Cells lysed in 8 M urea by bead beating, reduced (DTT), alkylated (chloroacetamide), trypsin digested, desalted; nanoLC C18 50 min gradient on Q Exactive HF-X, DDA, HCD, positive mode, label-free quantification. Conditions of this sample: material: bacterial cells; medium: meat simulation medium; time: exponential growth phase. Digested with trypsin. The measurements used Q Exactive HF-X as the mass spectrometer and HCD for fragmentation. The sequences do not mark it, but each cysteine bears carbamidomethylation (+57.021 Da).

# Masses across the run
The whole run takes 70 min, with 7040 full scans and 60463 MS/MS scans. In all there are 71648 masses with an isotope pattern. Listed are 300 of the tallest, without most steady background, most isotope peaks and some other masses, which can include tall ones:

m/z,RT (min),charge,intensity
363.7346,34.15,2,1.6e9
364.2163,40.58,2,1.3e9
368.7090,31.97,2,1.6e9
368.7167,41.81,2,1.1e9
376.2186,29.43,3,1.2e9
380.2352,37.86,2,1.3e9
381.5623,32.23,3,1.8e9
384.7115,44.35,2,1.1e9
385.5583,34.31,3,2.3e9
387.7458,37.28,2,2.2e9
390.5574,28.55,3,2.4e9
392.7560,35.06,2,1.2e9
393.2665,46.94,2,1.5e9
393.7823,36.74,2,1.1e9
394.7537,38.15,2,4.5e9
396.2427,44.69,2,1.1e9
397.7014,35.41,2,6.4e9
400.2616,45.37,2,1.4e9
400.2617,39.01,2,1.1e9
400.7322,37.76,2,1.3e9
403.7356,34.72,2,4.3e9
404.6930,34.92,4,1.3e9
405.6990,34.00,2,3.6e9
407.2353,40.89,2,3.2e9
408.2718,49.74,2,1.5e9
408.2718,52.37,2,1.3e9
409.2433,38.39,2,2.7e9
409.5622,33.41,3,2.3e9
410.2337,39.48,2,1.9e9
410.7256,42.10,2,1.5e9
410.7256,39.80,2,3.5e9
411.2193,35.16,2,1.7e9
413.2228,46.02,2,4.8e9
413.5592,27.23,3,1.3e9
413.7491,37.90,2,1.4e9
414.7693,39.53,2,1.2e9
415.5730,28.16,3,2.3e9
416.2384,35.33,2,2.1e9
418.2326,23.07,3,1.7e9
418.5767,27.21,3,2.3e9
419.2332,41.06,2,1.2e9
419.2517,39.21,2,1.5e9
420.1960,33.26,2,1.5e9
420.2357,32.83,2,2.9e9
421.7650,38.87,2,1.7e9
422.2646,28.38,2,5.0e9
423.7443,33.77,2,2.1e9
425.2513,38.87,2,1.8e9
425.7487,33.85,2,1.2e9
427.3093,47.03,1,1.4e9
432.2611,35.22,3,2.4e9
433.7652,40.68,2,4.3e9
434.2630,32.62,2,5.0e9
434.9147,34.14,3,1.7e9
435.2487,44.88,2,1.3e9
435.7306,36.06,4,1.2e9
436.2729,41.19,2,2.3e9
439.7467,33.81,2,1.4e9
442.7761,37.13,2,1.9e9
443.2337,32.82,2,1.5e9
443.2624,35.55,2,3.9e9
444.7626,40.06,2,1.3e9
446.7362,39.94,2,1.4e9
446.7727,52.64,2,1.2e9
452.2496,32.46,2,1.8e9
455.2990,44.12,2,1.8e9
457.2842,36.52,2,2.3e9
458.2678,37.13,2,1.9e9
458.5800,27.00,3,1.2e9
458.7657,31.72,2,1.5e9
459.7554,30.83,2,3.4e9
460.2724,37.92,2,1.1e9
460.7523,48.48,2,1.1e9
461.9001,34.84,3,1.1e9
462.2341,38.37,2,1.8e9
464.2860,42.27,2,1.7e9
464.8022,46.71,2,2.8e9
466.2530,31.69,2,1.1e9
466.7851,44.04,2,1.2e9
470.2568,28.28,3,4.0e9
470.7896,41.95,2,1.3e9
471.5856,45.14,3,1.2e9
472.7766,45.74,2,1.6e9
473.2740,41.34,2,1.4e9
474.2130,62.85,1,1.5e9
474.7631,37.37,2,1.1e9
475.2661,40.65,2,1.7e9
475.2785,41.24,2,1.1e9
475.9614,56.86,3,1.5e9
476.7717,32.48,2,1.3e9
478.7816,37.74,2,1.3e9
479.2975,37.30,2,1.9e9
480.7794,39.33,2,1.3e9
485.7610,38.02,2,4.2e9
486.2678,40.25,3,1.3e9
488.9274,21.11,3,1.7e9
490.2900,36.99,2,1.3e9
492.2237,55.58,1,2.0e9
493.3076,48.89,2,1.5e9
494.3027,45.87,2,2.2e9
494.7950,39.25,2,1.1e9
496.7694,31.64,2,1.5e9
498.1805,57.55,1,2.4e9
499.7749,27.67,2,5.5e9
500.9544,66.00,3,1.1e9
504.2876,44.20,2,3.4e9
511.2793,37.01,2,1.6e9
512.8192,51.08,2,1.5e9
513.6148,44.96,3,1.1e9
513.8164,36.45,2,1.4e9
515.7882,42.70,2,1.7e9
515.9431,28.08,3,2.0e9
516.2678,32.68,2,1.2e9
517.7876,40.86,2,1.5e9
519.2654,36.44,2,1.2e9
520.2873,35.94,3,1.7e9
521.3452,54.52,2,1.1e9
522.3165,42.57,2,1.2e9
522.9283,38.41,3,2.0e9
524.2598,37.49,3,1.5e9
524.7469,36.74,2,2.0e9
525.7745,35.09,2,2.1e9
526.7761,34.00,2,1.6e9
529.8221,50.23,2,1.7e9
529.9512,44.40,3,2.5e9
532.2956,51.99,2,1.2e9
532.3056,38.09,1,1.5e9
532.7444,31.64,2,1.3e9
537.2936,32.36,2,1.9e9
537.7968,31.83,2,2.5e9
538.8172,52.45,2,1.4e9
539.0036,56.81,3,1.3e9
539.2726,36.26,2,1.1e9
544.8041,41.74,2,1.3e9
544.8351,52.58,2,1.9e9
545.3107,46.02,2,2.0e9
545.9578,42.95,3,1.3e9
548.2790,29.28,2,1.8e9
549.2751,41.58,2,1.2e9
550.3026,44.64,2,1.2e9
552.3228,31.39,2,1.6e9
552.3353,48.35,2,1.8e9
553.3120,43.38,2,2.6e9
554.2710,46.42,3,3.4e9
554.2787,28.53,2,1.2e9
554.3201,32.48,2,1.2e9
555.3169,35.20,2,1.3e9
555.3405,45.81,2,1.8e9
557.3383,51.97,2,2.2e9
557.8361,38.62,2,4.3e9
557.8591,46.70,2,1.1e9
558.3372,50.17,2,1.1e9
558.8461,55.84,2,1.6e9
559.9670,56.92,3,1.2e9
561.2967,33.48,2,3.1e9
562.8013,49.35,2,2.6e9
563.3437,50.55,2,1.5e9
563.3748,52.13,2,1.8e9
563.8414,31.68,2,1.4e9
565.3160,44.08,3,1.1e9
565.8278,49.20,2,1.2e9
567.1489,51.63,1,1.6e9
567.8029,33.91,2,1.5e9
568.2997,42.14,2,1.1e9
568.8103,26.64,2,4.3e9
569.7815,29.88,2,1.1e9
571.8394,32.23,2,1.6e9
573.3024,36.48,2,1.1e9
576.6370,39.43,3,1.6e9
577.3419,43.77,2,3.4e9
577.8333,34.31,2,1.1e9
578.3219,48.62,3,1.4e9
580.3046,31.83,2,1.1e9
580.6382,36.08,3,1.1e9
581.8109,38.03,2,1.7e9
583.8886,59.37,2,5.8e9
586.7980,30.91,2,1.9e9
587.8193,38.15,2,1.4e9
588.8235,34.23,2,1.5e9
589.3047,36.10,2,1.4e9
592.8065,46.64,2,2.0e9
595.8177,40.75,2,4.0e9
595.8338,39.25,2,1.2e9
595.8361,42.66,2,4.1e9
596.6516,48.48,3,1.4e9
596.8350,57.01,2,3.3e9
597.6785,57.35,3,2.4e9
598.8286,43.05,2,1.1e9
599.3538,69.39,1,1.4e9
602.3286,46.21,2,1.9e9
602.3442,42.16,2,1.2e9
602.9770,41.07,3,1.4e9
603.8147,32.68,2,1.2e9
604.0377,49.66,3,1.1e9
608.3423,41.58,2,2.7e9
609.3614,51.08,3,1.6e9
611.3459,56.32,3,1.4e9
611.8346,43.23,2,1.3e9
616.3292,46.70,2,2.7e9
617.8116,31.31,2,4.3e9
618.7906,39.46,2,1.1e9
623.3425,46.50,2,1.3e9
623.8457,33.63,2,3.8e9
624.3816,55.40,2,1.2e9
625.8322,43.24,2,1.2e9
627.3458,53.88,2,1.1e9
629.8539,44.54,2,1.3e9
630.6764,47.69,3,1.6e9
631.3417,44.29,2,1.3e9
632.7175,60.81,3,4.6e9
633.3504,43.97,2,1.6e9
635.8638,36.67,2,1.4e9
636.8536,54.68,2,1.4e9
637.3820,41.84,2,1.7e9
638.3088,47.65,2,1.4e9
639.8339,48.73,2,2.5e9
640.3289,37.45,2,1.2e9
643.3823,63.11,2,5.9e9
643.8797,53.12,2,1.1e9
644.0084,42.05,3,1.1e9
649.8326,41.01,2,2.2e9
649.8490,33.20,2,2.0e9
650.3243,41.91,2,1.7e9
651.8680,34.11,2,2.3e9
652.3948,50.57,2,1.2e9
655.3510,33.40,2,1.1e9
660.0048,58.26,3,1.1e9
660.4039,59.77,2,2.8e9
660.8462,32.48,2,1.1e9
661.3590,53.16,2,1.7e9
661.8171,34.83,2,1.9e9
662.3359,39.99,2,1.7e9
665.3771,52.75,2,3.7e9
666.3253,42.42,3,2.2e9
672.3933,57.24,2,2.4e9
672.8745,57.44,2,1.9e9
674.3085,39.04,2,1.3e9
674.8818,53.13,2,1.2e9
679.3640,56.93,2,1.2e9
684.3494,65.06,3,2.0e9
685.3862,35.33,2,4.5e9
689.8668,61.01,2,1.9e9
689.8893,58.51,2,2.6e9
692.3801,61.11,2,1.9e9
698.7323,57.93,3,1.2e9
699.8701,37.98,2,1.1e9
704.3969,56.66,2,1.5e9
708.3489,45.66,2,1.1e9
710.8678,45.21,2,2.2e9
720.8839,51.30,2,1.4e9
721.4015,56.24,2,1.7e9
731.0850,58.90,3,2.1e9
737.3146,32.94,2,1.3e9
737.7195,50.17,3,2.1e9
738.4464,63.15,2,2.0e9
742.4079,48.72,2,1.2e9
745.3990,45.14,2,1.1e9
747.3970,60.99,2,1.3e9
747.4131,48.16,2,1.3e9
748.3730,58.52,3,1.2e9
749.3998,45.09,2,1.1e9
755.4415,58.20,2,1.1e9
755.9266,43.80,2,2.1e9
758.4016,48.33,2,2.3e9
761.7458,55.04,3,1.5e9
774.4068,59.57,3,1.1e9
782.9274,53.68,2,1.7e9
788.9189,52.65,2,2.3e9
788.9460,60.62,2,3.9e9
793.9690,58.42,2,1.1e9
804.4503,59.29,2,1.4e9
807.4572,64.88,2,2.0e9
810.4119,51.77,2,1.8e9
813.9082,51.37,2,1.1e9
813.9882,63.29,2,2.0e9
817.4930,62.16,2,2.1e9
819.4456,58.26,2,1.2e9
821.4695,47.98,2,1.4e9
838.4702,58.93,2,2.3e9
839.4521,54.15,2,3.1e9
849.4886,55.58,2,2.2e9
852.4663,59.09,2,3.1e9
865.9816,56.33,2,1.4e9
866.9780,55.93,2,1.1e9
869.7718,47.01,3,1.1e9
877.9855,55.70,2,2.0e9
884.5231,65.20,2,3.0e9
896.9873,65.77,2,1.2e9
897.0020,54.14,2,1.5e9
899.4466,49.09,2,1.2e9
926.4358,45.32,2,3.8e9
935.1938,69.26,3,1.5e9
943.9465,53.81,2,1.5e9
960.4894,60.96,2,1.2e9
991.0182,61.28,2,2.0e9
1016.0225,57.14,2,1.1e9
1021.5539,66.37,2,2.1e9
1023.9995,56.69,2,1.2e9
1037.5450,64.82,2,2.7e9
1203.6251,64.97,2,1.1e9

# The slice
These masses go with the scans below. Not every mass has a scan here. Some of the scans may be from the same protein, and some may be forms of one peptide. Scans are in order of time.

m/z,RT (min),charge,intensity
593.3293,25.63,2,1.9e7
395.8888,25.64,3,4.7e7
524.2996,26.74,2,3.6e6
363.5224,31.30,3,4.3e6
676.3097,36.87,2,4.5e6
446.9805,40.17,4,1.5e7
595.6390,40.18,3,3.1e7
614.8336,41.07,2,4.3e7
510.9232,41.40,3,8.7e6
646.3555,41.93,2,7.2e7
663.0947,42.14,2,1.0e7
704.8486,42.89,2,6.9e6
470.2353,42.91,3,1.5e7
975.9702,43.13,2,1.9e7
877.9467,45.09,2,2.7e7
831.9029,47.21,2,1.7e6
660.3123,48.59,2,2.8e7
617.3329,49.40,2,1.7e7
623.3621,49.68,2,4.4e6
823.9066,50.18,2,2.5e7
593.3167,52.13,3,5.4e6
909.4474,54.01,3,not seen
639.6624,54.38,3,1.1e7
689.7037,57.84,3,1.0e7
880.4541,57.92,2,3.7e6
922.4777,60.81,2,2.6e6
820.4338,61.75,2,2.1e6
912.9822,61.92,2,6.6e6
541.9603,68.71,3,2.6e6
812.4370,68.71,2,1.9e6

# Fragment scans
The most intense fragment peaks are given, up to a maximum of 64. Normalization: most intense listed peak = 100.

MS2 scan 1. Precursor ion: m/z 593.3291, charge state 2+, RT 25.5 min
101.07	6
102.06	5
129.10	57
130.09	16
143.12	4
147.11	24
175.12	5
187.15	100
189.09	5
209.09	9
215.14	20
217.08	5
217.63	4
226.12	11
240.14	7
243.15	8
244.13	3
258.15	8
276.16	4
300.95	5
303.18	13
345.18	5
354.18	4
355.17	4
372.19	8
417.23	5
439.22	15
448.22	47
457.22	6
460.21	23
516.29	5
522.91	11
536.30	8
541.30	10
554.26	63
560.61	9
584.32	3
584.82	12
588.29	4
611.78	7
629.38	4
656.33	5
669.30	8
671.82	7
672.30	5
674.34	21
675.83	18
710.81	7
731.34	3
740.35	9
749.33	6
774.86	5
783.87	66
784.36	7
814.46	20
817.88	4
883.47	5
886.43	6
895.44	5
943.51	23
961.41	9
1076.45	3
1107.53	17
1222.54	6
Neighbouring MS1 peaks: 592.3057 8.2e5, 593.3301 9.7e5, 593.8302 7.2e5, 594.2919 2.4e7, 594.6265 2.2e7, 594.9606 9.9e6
Assigned peaks: 175.12 y1+; 303.18 y3+; 417.23 y4+; 516.29 y5+; 629.38 y6+; 814.46 y8+; 943.51 y9+; 536.30 y10++; 243.15 b2+; 372.19 b3+; 883.47 b8+; 226.12 b2-NH3+; 354.18 b3-H2O+; 355.17 b3-NH3+; 584.32 parent-H2O++; 584.82 parent-NH3++; 101.07 Q immonium; 102.06 E immonium
Assignment: NKEGQLVNAGR
Confidence: 99%
Other possibilities: none

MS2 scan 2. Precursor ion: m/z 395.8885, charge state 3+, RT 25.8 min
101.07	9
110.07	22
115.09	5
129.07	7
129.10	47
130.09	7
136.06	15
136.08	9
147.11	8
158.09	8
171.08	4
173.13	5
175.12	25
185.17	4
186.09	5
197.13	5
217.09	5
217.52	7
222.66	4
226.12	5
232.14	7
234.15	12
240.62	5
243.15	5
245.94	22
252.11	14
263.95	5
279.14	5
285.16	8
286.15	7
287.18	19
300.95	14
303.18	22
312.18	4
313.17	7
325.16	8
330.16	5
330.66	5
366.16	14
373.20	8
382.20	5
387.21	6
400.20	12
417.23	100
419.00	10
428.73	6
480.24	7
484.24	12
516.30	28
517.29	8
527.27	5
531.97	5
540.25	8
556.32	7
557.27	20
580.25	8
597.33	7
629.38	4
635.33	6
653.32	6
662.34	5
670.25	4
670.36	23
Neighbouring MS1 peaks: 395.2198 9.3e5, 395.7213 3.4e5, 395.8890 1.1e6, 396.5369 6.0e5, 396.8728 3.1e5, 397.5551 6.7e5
The same neutral mass as scan 1, at another charge and at about the same time. Shared peaks include that scan's b2+, y1+, y3+, y4+, y5+ and y6+.
Assigned peaks: 175.12 y1+; 232.14 y2+; 303.18 y3+; 417.23 y4+; 516.30 y5+; 629.38 y6+; 243.15 b2+; 557.27 b5+; 279.14 b5++; 670.36 b6+; 158.09 y1-NH3+; 286.15 y3-NH3+; 400.20 y4-NH3+; 226.12 b2-NH3+; 540.25 b5-NH3+; 129.07 internal AG; 186.09 internal GQ; 285.16 internal VNA; 101.07 Q immonium
Assignment: NKEGQLVNAGR
Confidence: 98%
Other possibilities: none

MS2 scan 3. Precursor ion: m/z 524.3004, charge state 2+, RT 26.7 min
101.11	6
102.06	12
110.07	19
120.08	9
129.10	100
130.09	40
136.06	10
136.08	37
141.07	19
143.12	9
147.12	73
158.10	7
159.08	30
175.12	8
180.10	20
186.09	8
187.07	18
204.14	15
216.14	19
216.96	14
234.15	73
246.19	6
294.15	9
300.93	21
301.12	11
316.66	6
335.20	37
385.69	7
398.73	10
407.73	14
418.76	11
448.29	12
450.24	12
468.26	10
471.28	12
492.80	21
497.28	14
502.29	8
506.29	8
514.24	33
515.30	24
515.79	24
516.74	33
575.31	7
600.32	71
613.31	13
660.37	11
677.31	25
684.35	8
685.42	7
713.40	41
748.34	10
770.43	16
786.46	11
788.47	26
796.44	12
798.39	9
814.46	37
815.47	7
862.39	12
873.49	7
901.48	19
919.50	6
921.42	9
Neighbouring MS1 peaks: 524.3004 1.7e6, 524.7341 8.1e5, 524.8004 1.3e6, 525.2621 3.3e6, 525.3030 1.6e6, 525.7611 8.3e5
Assigned peaks: 147.12 y1+; 234.15 y2+; 335.20 y3+; 448.29 y4+; 471.28 b4+; 600.32 b5+; 713.40 b6+; 814.46 b7+; 407.73 b7++; 901.48 b8+; 129.10 y1-H2O+; 130.09 y1-NH3+; 216.14 y2-H2O+; 796.44 b7-H2O+; 398.73 b7-H2O++; 786.46 a7+; 873.49 a8+; 515.30 parent-H2O++; 515.79 parent-NH3++; 101.11 K immonium; 102.06 E immonium
Assignment: RSINEITSK
Confidence: 99%
Other possibilities: none
Likely co-fragmented peptide: GENAYGYM(ox)K, 2+, precursor 524.73. Ions: 187.07 b2+; 294.15 y2+; 301.12 b3+; 514.24 y4+; 677.31 y5+; 748.34 y6+; 862.39 y7+

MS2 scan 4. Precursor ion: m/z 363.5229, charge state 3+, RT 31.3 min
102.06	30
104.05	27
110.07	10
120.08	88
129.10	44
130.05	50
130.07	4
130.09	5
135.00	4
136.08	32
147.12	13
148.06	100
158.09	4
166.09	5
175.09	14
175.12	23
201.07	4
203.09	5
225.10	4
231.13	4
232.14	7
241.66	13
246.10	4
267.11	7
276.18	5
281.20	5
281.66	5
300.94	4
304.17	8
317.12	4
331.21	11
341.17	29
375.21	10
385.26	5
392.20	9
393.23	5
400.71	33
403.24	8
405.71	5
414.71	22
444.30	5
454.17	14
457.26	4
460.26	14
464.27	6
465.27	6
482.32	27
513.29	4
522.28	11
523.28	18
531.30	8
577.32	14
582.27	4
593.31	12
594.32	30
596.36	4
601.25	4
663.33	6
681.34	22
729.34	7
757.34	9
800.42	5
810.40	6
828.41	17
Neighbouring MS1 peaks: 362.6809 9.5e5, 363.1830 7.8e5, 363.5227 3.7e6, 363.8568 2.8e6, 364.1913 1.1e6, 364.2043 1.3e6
Assigned peaks: 148.06 y1+; 681.34 b7+; 341.17 b7++; 828.41 b8+; 414.71 b8++; 130.05 y1-H2O+; 663.33 b7-H2O+; 810.40 b8-H2O+; 405.71 b8-H2O++; 800.42 a8+; 317.12 internal SGGD; 102.06 E immonium; 110.07 H immonium; 120.08 F immonium
Assignment: VKHSGGDFIE
Confidence: 90%
Other possibilities: none

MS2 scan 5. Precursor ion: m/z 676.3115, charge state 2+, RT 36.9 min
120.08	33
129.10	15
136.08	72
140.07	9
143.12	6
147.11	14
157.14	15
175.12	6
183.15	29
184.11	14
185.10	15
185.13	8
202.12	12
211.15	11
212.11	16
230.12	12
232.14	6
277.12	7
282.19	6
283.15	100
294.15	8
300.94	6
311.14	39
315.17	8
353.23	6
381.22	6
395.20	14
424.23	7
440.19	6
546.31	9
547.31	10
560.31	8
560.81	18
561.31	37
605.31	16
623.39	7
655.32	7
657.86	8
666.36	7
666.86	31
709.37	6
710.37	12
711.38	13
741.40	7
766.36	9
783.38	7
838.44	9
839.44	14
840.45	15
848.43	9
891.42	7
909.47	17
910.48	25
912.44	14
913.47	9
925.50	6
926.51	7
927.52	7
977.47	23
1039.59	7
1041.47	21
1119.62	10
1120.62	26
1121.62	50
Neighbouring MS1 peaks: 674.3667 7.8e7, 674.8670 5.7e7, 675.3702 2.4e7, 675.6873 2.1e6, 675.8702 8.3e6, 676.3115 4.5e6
Assigned peaks: 147.11 y1+; 294.15 y2+; 395.20 y3+; 655.32 y5+; 783.38 y6+; 912.44 y7+; 1041.47 y8+; 311.14 b2+; 440.19 b3+; 129.10 y1-H2O+; 277.12 y2-NH3+; 766.36 y6-NH3+; 848.43 y7-CH4SO+; 977.47 y8-CH4SO+; 283.15 a2+; 120.08 F immonium; 136.08 Y immonium
Assignment: YFEEQM(ox)ITM(ox)K
Confidence: 99%
Other possibilities: none

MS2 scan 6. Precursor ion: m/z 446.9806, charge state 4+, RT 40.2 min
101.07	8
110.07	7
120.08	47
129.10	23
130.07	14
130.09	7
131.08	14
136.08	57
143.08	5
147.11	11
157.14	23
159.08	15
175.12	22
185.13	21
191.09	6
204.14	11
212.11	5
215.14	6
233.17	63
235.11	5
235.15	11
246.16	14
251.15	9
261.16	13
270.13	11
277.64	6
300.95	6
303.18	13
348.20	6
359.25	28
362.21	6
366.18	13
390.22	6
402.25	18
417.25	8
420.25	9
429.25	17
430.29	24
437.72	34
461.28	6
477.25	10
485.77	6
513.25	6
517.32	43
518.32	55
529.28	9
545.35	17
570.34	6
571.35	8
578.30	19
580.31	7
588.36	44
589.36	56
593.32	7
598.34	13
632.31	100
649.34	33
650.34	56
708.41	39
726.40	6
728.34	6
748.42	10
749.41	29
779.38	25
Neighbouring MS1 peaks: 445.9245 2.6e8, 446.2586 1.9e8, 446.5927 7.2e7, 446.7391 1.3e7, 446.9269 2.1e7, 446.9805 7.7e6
Assigned peaks: 147.11 y1+; 362.21 y3+; 461.28 y4+; 598.34 y5+; 726.40 y6+; 420.25 y7++; 485.77 y8++; 529.28 y9++; 593.32 y10++; 251.15 b2+; 366.18 b3+; 513.25 b4+; 728.34 b6+; 129.10 y1-H2O+; 130.09 y1-NH3+; 477.25 y8-NH3++; 101.07 Q immonium; 110.07 H immonium; 120.08 F immonium
Assignment: LHDFSQSMLQHVQSK
Confidence: 90%
Other possibilities: none
Likely co-fragmented peptide: KGATAYGVASALAR, 3+, precursor 445.92. Ions: 175.12 y1+; 246.16 y2+; 359.25 y3+; 429.25 b5+; 588.36 y6+; 649.34 b7+

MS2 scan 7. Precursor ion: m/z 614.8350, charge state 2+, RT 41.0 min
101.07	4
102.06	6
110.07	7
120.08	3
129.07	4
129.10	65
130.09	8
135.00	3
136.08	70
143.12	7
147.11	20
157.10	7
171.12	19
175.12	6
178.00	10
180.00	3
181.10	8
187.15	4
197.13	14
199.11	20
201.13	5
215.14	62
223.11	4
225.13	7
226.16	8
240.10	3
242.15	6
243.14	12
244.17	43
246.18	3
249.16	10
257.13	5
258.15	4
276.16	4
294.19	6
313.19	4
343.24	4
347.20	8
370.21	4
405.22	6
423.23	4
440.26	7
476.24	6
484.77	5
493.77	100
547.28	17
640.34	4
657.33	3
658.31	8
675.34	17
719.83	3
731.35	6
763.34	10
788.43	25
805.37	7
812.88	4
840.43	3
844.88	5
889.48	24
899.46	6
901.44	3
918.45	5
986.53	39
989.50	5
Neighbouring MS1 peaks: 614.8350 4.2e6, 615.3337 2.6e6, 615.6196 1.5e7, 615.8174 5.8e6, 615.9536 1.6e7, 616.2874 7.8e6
Assigned peaks: 147.11 y1+; 276.16 y2+; 347.20 y3+; 476.24 y4+; 547.28 y5+; 675.34 y6+; 788.43 y7+; 889.48 y8+; 986.53 y9+; 493.77 y9++; 243.14 b2+; 129.10 y1-H2O+; 130.09 y1-NH3+; 258.15 y2-H2O+; 657.33 y6-H2O+; 658.31 y6-NH3+; 484.77 y9-H2O++; 225.13 b2-H2O+; 423.23 b4-H2O+; 102.06 a1+; 215.14 a2+; 171.12 internal PT-CO; 181.10 internal PT-H2O; 199.11 internal PT; 242.15 internal LQ; 313.19 internal LQA; 440.26 internal PTLQ; 640.34 internal PTLQAE; 101.07 Q immonium
Assignment: ELPTLQAEAEK
Confidence: 99%
Other possibilities: none

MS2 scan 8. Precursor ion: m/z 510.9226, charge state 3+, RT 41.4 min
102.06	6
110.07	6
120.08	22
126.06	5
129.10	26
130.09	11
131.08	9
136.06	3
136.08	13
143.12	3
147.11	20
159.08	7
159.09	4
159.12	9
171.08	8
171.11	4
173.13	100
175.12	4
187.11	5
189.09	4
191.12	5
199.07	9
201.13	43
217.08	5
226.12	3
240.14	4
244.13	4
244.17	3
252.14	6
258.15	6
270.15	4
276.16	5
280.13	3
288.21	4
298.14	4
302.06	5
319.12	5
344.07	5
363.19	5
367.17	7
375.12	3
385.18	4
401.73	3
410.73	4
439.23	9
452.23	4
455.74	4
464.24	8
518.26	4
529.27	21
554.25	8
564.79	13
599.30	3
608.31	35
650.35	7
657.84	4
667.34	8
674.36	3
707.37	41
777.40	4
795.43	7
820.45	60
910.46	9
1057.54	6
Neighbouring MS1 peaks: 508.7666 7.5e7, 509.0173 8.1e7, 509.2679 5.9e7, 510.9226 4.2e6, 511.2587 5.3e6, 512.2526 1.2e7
Assigned peaks: 147.11 y1+; 276.16 y2+; 439.23 y3+; 554.25 y4+; 667.34 y5+; 795.43 y6+; 910.46 y7+; 455.74 y7++; 1057.54 y8+; 529.27 y8++; 564.79 y9++; 608.31 y10++; 657.84 y11++; 217.08 b2+; 129.10 y1-H2O+; 130.09 y1-NH3+; 258.15 y2-H2O+; 599.30 y10-H2O++; 199.07 b2-H2O+; 298.14 b3-H2O+; 385.18 b4-H2O+; 102.06 a1+; 189.09 a2+; 120.08 F immonium; 136.08 Y immonium
Assignment: ESVSAFDKIDYEK
Confidence: 99%
Other possibilities: none
Likely co-fragmented peptide: SILGSVTSEK, 2+, precursor 510.79. Ions: 201.13 b2+; 363.19 y3+; 464.24 y4+; 650.35 y6+; 707.37 y7+; 820.45 y8+

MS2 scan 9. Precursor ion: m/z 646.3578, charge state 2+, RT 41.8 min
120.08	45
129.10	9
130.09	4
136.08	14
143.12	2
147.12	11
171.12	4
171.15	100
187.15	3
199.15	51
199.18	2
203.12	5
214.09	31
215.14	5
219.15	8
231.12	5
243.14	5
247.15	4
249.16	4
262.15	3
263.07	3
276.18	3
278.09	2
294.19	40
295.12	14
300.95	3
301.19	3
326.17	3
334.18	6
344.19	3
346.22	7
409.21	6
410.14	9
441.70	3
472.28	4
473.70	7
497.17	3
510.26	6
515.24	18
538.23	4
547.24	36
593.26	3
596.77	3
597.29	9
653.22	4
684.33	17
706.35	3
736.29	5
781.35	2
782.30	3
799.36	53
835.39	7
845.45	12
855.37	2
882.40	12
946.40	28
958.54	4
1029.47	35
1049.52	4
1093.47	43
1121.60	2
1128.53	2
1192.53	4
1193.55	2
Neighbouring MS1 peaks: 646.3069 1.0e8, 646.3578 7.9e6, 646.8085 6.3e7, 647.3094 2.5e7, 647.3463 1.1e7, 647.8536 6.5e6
Assigned peaks: 147.12 y1+; 472.28 y4+; 845.45 y8+; 958.54 y9+; 1121.60 y10+; 171.12 b2+; 334.18 b3+; 129.10 y1-H2O+; 130.09 y1-NH3+; 143.12 a2+; 136.08 Y immonium
Assignment: VAYLGTNTPIDK
Confidence: 90%
Other possibilities: none
Likely co-fragmented peptide: VVFM(ox)DSSTDFK, 2+, precursor 646.31. Ions: 199.15 b2+; 294.19 y2+; 346.22 b3+; 409.21 y3+; 510.26 y4+; 597.29 y5+; 684.33 y6+; 799.36 y7+; 946.40 y8+; 1093.47 y9+

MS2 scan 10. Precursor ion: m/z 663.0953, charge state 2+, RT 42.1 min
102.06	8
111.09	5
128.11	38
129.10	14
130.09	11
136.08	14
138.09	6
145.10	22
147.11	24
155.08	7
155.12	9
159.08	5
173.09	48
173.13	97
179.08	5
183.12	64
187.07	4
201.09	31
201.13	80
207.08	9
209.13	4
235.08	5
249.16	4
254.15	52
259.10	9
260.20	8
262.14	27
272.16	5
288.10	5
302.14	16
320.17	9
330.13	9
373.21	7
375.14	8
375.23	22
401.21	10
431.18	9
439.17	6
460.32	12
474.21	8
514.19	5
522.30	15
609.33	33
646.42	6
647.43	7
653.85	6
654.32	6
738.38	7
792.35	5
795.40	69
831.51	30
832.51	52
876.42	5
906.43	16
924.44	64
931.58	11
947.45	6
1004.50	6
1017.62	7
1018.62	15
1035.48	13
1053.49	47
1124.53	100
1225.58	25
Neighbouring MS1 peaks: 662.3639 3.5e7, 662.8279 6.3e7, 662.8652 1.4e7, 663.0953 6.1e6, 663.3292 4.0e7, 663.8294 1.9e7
Assigned peaks: none made
Assignment: unidentified

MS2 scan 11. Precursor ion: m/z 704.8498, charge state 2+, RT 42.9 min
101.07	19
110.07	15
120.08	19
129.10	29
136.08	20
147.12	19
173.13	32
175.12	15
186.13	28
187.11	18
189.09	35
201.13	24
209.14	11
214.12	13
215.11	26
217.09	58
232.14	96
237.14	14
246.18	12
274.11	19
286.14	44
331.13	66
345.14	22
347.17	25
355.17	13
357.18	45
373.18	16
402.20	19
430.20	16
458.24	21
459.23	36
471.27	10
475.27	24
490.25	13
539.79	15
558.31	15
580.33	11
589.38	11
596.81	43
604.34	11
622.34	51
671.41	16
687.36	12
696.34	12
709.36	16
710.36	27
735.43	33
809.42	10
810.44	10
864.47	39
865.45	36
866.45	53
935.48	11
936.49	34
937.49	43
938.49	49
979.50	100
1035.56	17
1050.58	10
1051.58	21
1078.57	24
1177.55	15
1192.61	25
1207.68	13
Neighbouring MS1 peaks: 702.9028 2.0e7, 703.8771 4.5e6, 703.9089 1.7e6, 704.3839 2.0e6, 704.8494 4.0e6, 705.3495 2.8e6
Assigned peaks: 175.12 y1+; 232.14 y2+; 347.17 y3+; 475.27 y4+; 622.34 y5+; 735.43 y6+; 864.47 y7+; 979.50 y8+; 490.25 y8++; 1078.57 y9+; 539.79 y9++; 1192.61 y10+; 596.81 y10++; 217.09 b2+; 331.13 b3+; 430.20 b4+; 1177.55 b10+; 189.09 a2+; 402.20 a4+; 696.34 parent-NH3++; 186.13 internal NV-CO; 214.12 internal NV; 120.08 F immonium
Assignment: SENVDELFKDGR
Confidence: 99%
Other possibilities: none
Likely co-fragmented peptide: DVAALAGVSTSTASR, 2+, precursor 703.38. Ions: 215.11 b2+; 286.14 b3+; 357.18 b4+; 709.36 y7+; 865.45 y9+; 936.49 y10+

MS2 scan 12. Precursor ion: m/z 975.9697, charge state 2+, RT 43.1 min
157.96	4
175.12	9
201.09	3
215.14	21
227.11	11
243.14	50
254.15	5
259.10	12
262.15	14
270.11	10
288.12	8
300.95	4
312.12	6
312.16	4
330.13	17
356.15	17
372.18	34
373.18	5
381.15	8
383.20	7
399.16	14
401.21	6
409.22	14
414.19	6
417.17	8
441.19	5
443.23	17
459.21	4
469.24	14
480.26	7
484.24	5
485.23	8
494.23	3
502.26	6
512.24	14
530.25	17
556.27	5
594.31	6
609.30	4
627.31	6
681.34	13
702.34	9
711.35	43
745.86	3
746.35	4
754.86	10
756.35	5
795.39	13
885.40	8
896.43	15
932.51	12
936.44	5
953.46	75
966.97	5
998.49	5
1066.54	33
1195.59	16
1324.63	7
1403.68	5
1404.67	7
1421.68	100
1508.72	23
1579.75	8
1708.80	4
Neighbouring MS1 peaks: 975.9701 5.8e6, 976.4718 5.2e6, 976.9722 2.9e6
Assigned peaks: 175.12 y1+; 262.15 y2+; 409.22 y3+; 480.26 y4+; 594.31 y5+; 681.34 y6+; 795.39 y7+; 896.43 y8+; 953.46 y9+; 1066.54 y10+; 1195.59 y11+; 1324.63 y12+; 1421.68 y13+; 711.35 y13++; 1508.72 y14+; 754.86 y14++; 1579.75 y15+; 1708.80 y16+; 243.14 b2+; 372.18 b3+; 530.25 b5+; 627.31 b6+; 756.35 b7+; 885.40 b8+; 998.49 b9+; 936.44 y9-NH3+; 1403.68 y13-H2O+; 1404.67 y13-NH3+; 702.34 y13-H2O++; 745.86 y14-H2O++; 746.35 y14-NH3++; 512.24 b5-H2O+; 609.30 b6-H2O+; 215.14 a2+; 502.26 a5+; 966.97 parent-H2O++; 201.09 internal EA; 227.11 internal PE; 259.10 internal EE; 270.11 internal EAS-H2O; 288.12 internal EAS; 312.12 internal EEA-H2O; 330.13 internal EEA; 356.15 internal PEE; 401.21 internal ELGT; 417.17 internal EEAS; 469.24 internal PEEL
Assignment: IEEASPEELGTNSNAFSR
Confidence: 99%
Other possibilities: none

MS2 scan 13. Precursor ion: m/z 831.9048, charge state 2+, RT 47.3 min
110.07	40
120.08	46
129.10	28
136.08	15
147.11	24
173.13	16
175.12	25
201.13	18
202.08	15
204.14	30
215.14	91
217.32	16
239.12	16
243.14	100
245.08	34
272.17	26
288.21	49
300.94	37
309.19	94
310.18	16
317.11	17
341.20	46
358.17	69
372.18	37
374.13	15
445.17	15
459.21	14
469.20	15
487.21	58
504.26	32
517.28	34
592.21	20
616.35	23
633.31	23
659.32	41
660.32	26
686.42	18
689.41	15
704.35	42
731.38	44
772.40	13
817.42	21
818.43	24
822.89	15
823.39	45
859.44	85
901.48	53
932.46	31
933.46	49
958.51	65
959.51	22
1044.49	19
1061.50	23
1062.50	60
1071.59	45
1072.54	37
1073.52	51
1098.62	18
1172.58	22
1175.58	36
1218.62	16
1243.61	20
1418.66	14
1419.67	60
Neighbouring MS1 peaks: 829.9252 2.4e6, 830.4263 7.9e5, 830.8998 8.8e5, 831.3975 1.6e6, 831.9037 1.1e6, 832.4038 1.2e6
Assigned peaks: 175.12 y1+; 288.21 y2+; 517.28 y4+; 616.35 y5+; 731.38 y6+; 859.44 y7+; 958.51 y8+; 1071.59 y9+; 1218.62 y10+; 202.08 b2+; 317.11 b3+; 445.17 b4+; 592.21 b5+; 822.89 parent-H2O++; 823.39 parent-NH3++
Assignment: SNDQM(ox)LVQDVNDLR
Confidence: 99%
Other possibilities: none
Likely co-fragmented peptide: IEDELEDLAEYHGK, 2+, precursor 830.90. Ions: 147.11 y1+; 204.14 y2+; 243.14 b2+; 341.20 y3+; 358.17 b3+; 487.21 b4+; 504.26 y4+; 633.31 y5+; 704.35 y6+; 932.46 y8+; 1061.50 y9+; 1418.66 y12+

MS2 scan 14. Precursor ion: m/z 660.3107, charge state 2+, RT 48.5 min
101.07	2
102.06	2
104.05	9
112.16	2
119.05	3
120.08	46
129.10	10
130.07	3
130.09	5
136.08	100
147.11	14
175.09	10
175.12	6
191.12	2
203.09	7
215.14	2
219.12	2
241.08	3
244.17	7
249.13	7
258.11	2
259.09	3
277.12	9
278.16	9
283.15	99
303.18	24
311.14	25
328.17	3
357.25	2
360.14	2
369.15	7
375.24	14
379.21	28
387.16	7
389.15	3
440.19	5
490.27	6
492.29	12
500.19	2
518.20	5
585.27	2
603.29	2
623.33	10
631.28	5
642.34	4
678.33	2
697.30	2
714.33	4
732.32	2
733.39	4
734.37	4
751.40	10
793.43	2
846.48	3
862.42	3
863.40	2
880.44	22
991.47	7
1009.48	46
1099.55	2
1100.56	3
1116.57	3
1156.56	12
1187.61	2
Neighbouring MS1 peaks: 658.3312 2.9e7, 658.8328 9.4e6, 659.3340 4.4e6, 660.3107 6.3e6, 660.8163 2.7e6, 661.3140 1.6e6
Compared with scan 5, the neutral mass is about 32.00 Da lighter. Shared peaks include scan 5's b2+, b3+ and y1+. Moved by the same mass: that scan's y5+ to 623.33, y6+ to 751.40, y7+ to 880.44, y8+ to 1009.48.
Assigned peaks: 147.11 y1+; 278.16 y2+; 379.21 y3+; 492.29 y4+; 623.33 y5+; 751.40 y6+; 880.44 y7+; 1009.48 y8+; 1156.56 y9+; 311.14 b2+; 440.19 b3+; 697.30 b5+; 129.10 y1-H2O+; 130.09 y1-NH3+; 733.39 y6-H2O+; 734.37 y6-NH3+; 862.42 y7-H2O+; 991.47 y8-H2O+; 283.15 a2+; 215.14 internal IT; 241.08 internal EE-H2O; 249.13 internal FE-CO; 258.11 internal EQ; 259.09 internal EE; 277.12 internal FE; 369.15 internal EEQ-H2O; 387.16 internal EEQ; 389.15 internal EQM; 518.20 internal EEQM; 101.07 Q immonium; 102.06 E immonium; 104.05 M immonium; 120.08 F immonium; 136.08 Y immonium
Assignment: YFEEQMITMK
Confidence: 90%
Other possibilities: none

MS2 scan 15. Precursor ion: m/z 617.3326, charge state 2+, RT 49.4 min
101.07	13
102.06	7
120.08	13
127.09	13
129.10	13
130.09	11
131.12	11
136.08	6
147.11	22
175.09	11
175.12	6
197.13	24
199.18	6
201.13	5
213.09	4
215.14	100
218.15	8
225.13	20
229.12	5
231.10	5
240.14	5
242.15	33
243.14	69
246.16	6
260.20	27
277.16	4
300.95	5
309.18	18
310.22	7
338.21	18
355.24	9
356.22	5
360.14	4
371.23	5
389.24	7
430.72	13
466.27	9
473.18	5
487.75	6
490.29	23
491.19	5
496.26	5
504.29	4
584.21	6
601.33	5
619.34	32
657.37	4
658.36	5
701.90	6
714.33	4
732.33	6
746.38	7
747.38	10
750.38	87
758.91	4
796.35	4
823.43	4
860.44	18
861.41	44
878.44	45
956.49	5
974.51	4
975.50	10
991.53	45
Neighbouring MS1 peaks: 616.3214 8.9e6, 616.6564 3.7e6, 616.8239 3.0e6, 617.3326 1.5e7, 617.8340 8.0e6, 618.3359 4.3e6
Assigned peaks: 147.11 y1+; 260.20 y2+; 389.24 y3+; 490.29 y4+; 619.34 y5+; 750.38 y6+; 878.44 y7+; 991.53 y8+; 496.26 y8++; 243.14 b2+; 356.22 b3+; 129.10 y1-H2O+; 130.09 y1-NH3+; 371.23 y3-H2O+; 601.33 y5-H2O+; 861.41 y7-NH3+; 430.72 y7-H2O++; 974.51 y8-NH3+; 487.75 y8-NH3++; 225.13 b2-H2O+; 338.21 b3-H2O+; 466.27 b4-H2O+; 102.06 a1+; 215.14 a2+; 213.09 internal ET-H2O; 231.10 internal ET; 242.15 internal LQ; 355.24 internal LLQ; 360.14 internal ETE; 491.19 internal METE; 101.07 Q immonium
Assignment: ELLQMETELK
Confidence: 99%
Other possibilities: none

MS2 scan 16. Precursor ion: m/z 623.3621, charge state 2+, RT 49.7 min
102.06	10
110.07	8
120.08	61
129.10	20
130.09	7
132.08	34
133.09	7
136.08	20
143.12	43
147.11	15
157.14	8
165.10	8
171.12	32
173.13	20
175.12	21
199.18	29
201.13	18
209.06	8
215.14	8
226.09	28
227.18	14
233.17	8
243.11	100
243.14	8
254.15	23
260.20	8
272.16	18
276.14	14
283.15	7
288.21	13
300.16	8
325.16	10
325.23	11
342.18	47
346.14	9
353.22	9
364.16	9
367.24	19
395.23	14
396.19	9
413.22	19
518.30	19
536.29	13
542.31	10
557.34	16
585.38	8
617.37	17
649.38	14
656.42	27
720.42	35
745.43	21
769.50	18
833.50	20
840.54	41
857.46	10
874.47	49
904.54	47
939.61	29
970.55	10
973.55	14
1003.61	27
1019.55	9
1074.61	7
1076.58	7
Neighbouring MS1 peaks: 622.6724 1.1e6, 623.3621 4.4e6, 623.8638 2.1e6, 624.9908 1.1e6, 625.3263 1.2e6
Assigned peaks: 175.12 y1+; 536.29 y4+; 649.38 y5+; 720.42 y6+; 833.50 y7+; 904.54 y8+; 1003.61 y9+; 243.11 b2+; 342.18 b3+; 413.22 b4+; 585.38 y5-CH4SO+; 656.42 y6-CH4SO+; 769.50 y7-CH4SO+; 840.54 y8-CH4SO+; 939.61 y9-CH4SO+; 557.34 y10-H2O++; 226.09 b2-NH3+; 325.16 b3-NH3+; 396.19 b4-NH3+
Assignment: NQVAIALTLM(ox)R
Confidence: 99%
Other possibilities: none
Likely co-fragmented peptide: GLTVEQVTELR, 2+, precursor 622.85. Ions: 171.12 b2+; 272.16 b3+; 288.21 y2+; 518.30 y4+; 617.37 y5+; 745.43 y6+; 874.47 y7+; 973.55 y8+

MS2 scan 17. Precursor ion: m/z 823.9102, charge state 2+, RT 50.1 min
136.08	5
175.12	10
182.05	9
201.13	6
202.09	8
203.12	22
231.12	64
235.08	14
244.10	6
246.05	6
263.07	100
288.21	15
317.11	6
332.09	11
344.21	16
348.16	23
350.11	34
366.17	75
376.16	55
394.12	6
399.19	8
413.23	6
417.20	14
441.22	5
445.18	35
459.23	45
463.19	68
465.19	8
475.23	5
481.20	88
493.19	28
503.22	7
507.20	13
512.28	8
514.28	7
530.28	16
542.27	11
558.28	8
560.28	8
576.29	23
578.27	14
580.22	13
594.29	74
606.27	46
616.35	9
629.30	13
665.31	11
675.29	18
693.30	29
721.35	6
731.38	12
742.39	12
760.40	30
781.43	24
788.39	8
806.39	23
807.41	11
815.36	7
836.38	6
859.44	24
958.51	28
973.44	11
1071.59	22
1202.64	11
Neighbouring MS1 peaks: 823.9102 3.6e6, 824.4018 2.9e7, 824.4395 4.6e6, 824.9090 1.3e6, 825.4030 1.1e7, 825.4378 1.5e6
Against scan 13, this peptide measures about 15.99 Da lighter. The peaks in common include that scan's b3+, y1+, y2+, y5+, y6+, y7+, y8+ and y9+. Shifted by that mass: scan 13's y10+ to 1202.64.
Assigned peaks: 175.12 y1+; 288.21 y2+; 616.35 y5+; 731.38 y6+; 859.44 y7+; 958.51 y8+; 1071.59 y9+; 1202.64 y10+; 202.09 b2+; 317.11 b3+
Assignment: SNDQMLVQDVNDLR
Confidence: 90%
Other possibilities: none

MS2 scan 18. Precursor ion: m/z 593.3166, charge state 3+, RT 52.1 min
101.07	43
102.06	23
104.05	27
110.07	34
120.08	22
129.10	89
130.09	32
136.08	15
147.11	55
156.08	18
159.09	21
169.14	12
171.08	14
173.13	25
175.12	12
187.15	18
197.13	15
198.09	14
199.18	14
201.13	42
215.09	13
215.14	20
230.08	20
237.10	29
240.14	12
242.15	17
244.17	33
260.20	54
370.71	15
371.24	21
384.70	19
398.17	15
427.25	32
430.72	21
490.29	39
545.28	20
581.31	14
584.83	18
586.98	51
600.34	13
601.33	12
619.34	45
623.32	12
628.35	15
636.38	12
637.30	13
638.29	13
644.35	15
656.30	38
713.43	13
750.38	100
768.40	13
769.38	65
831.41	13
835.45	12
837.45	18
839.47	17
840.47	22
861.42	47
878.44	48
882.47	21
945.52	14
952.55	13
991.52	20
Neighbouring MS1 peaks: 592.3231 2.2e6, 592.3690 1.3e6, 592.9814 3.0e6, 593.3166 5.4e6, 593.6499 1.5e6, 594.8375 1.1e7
Assigned peaks: 147.11 y1+; 260.20 y2+; 490.29 y4+; 619.34 y5+; 750.38 y6+; 878.44 y7+; 991.52 y8+; 129.10 y1-H2O+; 130.09 y1-NH3+; 371.24 y3-H2O+; 601.33 y5-H2O+; 861.42 y7-NH3+; 430.72 y7-H2O++; 198.09 b2-H2O+; 656.30 b6-NH3+; 768.40 b7-H2O+; 769.38 b7-NH3+; 384.70 b7-H2O++; 882.47 b8-NH3+; 101.07 a1+; 586.98 parent-H2O+++; 242.15 internal LQ; 102.06 E immonium; 104.05 M immonium
Assignment: QSAEKELLQMETELK selected as M+1
Confidence: 99%
Other possibilities: none

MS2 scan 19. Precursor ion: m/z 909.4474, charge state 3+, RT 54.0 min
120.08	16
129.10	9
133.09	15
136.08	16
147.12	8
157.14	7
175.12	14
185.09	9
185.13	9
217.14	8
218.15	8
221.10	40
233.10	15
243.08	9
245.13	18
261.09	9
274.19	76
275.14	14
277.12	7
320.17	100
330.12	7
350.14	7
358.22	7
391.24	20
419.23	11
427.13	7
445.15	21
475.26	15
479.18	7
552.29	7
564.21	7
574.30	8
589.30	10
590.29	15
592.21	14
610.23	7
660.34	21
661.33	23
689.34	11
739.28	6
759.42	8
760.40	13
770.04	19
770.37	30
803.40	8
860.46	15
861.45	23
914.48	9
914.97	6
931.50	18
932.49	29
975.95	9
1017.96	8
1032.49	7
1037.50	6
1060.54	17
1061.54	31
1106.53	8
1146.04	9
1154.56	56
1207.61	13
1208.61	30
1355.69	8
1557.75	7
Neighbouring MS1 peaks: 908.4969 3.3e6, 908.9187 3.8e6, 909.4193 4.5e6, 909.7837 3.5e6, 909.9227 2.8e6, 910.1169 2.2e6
Assigned peaks: 175.12 y1+; 274.19 y2+; 552.29 y4+; 689.34 y5+; 1037.50 y8+; 975.95 y15++; 1032.49 y16++; 1154.56 y18++; 221.10 b2+; 320.17 b3+; 419.23 b4+; 1146.04 y18-NH3++; 391.24 a4+; 358.22 internal PFI; 574.30 internal PFITD; 120.08 F immonium; 136.08 Y immonium
Assignment: YGVVPFITDKDYYQNSFHYDVR
Confidence: 90%
Other possibilities: none
Likely co-fragmented peptide: EMSDFFEATVANGAEAK, 2+, precursor 908.92. Ions: 147.12 y1+; 218.15 y2+; 261.09 b2+; 475.26 y5+; 589.30 y6+; 610.23 b5+; 660.34 y7+; 860.46 y9+; 931.50 y10+; 1060.54 y11+; 1207.61 y12+

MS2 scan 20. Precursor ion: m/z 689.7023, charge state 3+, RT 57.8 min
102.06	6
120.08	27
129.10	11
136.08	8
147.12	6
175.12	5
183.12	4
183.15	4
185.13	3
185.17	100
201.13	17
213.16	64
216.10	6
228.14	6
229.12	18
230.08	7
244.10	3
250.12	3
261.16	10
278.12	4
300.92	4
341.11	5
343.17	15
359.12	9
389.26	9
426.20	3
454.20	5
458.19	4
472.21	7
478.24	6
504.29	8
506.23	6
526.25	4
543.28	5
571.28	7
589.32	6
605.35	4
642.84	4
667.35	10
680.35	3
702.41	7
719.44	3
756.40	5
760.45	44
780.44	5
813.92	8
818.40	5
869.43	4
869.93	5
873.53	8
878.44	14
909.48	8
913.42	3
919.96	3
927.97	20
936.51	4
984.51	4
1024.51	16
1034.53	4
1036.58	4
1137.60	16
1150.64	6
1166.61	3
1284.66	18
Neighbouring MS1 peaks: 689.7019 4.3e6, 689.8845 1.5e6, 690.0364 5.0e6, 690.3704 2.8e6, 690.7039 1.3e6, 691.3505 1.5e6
Assigned peaks: 147.12 y1+; 261.16 y2+; 389.26 y3+; 504.29 y4+; 667.35 y5+; 780.44 y6+; 909.48 y7+; 1024.51 y8+; 1137.60 y9+; 1284.66 y10+; 642.84 y10++; 756.40 y12++; 813.92 y13++; 878.44 y14++; 927.97 y15++; 984.51 y16++; 213.16 b2+; 129.10 y1-H2O+; 869.43 y14-H2O++; 185.17 a2+; 201.13 internal VE-CO; 228.14 internal NL; 229.12 internal VE; 230.08 internal DN; 341.11 internal EDN-H2O; 343.17 internal DNL; 359.12 internal EDN; 458.19 internal VEDN; 472.21 internal EDNL; 102.06 E immonium; 120.08 F immonium; 136.08 Y immonium; 869.93 y14-H2O++ M+1
Assignment: VLVEDNLFLDELYDKNK
Confidence: 99%
Other possibilities: none

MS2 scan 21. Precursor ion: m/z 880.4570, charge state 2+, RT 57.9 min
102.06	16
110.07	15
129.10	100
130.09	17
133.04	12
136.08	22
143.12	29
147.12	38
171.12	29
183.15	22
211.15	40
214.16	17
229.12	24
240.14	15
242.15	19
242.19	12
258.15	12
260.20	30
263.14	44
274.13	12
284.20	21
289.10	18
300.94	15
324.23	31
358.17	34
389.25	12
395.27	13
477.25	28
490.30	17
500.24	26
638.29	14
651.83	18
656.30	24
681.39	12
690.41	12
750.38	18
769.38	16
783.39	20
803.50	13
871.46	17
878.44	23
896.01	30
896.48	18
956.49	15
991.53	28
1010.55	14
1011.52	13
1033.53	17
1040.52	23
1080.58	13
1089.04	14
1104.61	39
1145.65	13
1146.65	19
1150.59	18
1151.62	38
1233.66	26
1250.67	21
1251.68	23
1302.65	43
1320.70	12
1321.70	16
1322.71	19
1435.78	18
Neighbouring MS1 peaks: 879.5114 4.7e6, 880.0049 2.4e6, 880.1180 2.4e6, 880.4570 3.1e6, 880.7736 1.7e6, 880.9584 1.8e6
Relative to scan 15, the neutral mass is about 526.25 Da heavier. The peaks in common include that scan's y1+, y2+, y3+, y4+, y6+, y7+ and y8+. Moved by the same mass: that scan's b2+ to 769.38 (b7+ here).
Assigned peaks: 147.12 y1+; 260.20 y2+; 389.25 y3+; 490.30 y4+; 750.38 y6+; 878.44 y7+; 991.53 y8+; 1104.61 y9+; 1233.66 y10+; 681.39 y11++; 656.30 b6+; 769.38 b7+; 129.10 y1-H2O+; 130.09 y1-NH3+; 242.19 y2-H2O+; 638.29 b6-H2O+; 102.06 E immonium
Assignment: (pyro)-QSAEKELLQMETELK
Confidence: 99%
Other possibilities: none

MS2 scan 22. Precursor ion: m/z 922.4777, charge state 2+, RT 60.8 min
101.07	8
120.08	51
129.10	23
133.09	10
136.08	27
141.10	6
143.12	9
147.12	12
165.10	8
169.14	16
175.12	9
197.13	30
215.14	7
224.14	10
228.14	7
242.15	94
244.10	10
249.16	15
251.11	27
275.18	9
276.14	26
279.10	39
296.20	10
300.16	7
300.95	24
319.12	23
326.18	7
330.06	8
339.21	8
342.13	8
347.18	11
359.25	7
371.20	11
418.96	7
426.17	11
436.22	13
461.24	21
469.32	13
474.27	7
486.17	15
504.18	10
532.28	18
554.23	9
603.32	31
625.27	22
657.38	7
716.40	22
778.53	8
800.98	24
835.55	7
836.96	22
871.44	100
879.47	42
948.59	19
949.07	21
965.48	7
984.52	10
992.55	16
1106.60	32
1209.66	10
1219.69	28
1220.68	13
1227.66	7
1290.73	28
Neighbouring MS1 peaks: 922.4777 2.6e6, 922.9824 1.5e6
Assigned peaks: 147.12 y1+; 275.18 y2+; 461.24 y4+; 532.28 y5+; 603.32 y6+; 716.40 y7+; 879.47 y8+; 992.55 y9+; 1106.60 y10+; 1219.69 y11+; 1290.73 y12+; 279.10 b2+; 426.17 b3+; 554.23 b4+; 625.27 b5+; 965.48 b8+; 129.10 y1-H2O+; 251.11 a2+; 347.18 internal FQA; 101.07 Q immonium; 120.08 F immonium; 136.08 Y immonium
Assignment: DYFQALNIYIAAGEQK
Confidence: 99%
Other possibilities: none

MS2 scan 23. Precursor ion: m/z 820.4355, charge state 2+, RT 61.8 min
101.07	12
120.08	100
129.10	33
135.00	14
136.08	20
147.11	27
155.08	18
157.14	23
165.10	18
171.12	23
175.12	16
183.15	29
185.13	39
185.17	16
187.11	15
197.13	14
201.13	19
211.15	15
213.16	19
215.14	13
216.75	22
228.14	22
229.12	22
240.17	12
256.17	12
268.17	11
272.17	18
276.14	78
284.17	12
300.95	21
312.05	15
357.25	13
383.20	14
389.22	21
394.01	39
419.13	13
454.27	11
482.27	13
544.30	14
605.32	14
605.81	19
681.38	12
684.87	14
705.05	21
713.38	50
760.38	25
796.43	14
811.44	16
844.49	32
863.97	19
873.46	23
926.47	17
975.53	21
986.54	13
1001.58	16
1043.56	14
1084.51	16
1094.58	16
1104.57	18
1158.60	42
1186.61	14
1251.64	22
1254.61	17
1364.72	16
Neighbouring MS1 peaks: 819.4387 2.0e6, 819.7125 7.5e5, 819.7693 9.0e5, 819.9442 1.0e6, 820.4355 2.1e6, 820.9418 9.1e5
Assigned peaks: 147.11 y1+; 284.17 y2+; 544.30 y4+; 760.38 y6+; 873.46 y7+; 986.54 y8+; 1158.60 y10+; 684.87 y12++; 713.38 y13++; 482.27 b5+; 129.10 y1-H2O+; 681.38 y13-CH4SO++; 187.11 a2+; 454.27 a5+
Assignment: DVGPIGDIITDLM(ox)HK
Confidence: 99%
Other possibilities: none

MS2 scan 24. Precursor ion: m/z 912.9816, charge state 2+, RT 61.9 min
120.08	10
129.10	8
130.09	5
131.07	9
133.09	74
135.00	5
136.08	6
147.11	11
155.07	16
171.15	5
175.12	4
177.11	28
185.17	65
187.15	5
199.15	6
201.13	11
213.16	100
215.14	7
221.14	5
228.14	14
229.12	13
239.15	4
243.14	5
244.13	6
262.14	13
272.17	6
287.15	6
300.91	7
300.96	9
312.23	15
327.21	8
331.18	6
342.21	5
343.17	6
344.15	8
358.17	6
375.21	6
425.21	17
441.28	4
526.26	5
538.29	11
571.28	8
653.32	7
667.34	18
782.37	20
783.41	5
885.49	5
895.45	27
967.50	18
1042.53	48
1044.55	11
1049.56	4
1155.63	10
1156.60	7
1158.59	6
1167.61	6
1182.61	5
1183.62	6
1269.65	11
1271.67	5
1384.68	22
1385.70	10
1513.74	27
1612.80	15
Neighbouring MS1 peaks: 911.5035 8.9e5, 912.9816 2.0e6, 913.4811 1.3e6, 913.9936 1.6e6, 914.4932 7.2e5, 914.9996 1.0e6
Compared with scan 20, this peptide measures about 242.14 Da lighter. Recurring here: that scan's b2+ and y1+. Shifted by that mass: that scan's y5+ to 425.21 (y3+ here), y6+ to 538.29 (y4+ here), y7+ to 667.34 (y5+ here), y8+ to 782.37 (y6+ here), y9+ to 895.45 (y7+ here).
Assigned peaks: 147.11 y1+; 262.14 y2+; 425.21 y3+; 538.29 y4+; 667.34 y5+; 782.37 y6+; 895.45 y7+; 1042.53 y8+; 1269.65 y10+; 1384.68 y11+; 1513.74 y12+; 1612.80 y13+; 213.16 b2+; 312.23 b3+; 441.28 b4+; 129.10 y1-H2O+; 130.09 y1-NH3+; 244.13 y2-H2O+; 653.32 b6-NH3+; 185.17 a2+; 201.13 internal VE-CO; 215.14 internal EL-CO; 228.14 internal NL; 229.12 internal VE; 243.14 internal EL; 342.21 internal LVE; 343.17 internal DNL; 344.15 internal VED; 358.17 internal LDE; 375.21 internal NLF; 120.08 F immonium; 136.08 Y immonium
Assignment: VLVEDNLFLDELYDK
Confidence: 99%
Other possibilities: none

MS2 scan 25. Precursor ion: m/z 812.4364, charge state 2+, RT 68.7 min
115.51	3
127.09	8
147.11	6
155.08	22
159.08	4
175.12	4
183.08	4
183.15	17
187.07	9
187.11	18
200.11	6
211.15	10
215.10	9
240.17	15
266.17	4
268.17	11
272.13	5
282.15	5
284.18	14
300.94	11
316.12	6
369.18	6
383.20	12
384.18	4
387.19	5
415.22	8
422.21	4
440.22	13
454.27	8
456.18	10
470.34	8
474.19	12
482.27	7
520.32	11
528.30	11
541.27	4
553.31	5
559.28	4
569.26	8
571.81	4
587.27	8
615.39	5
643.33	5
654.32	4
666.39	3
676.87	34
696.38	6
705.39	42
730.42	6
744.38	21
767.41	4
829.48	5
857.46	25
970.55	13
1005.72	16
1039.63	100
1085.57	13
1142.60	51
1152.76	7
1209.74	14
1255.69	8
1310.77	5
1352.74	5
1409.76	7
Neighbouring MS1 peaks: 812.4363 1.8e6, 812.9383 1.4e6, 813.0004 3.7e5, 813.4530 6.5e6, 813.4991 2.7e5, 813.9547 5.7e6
Compared with scan 23, the neutral mass is about 16.00 Da lighter. Recurring here: scan 23's b5+, y1+ and y2+. Shifted by that mass: that scan's y4+ to 528.30, y6+ to 744.38, y7+ to 857.46, y8+ to 970.55, y10+ to 1142.60.
Assigned peaks: 147.11 y1+; 284.18 y2+; 415.22 y3+; 528.30 y4+; 643.33 y5+; 744.38 y6+; 857.46 y7+; 970.55 y8+; 1085.57 y9+; 1142.60 y10+; 571.81 y10++; 1255.69 y11+; 1352.74 y12+; 676.87 y12++; 1409.76 y13+; 705.39 y13++; 215.10 b2+; 272.13 b3+; 369.18 b4+; 482.27 b5+; 654.32 b7+; 767.41 b8+; 266.17 y2-H2O+; 696.38 y13-H2O++; 187.11 a2+; 454.27 a5+; 127.09 internal GP-CO; 155.08 internal GP; 183.15 internal PI-CO; 211.15 internal PI; 268.17 internal GPI; 383.20 internal PIGD
Assignment: DVGPIGDIITDLMHK
Confidence: 99%
Other possibilities: none

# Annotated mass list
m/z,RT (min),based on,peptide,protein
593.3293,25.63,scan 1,NKEGQLVNAGR,nrdD
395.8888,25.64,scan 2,NKEGQLVNAGR,nrdD
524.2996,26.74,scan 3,RSINEITSK,yaaN
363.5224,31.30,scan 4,VKHSGGDFIE,nrdD
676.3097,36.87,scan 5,YFEEQM(ox)ITM(ox)K,nrdD
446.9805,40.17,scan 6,LHDFSQSMLQHVQSK,yaaN
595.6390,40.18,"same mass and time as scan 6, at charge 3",LHDFSQSMLQHVQSK,yaaN
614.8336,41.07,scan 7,ELPTLQAEAEK,yaaN
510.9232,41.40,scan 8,ESVSAFDKIDYEK,nrdD
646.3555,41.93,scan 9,VAYLGTNTPIDK,nrdD
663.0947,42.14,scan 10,unassigned,-
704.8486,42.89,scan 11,SENVDELFKDGR,nrdD
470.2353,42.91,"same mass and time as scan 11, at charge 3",SENVDELFKDGR,nrdD
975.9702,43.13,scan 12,IEEASPEELGTNSNAFSR,yaaN
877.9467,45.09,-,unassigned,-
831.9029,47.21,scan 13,SNDQM(ox)LVQDVNDLR,yaaN
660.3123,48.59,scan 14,YFEEQMITMK,nrdD
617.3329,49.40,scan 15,ELLQMETELK,yaaN
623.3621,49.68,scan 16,NQVAIALTLM(ox)R,yaaN
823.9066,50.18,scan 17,SNDQMLVQDVNDLR,yaaN
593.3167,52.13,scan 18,QSAEKELLQMETELK selected as M+1,yaaN
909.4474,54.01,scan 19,YGVVPFITDKDYYQNSFHYDVR,nrdD
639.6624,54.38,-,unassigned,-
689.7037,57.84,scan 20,VLVEDNLFLDELYDKNK,yaaN
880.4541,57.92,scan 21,(pyro)-QSAEKELLQMETELK,yaaN
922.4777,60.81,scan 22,DYFQALNIYIAAGEQK,yaaN
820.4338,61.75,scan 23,DVGPIGDIITDLM(ox)HK,yaaN
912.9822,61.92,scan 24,VLVEDNLFLDELYDK,yaaN
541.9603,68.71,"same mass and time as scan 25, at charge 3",DVGPIGDIITDLMHK,yaaN
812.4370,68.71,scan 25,DVGPIGDIITDLMHK,yaaN

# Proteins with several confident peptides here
- Scans 1, 2, 4, 5, 8, 9, 11, 14 and 19: 7 peptides of Anaerobic ribonucleoside-triphosphate reductase (nrdD, A0A291BWD3). These scans cover residues 305-315, 342-351, 385-396, 472-506, 543-554 and 614-623 of its 623 residues.
- Scans 3, 6, 7, 12, 13, 15, 16, 17, 18, 20, 21, 22, 23, 24 and 25: 12 peptides of Toxic anion resistance protein (yaaN, A0A1D2LUV1). These scans cover residues 84-131, 138-146, 167-199, 207-231, 285-295 and 368-382 of its 389 residues.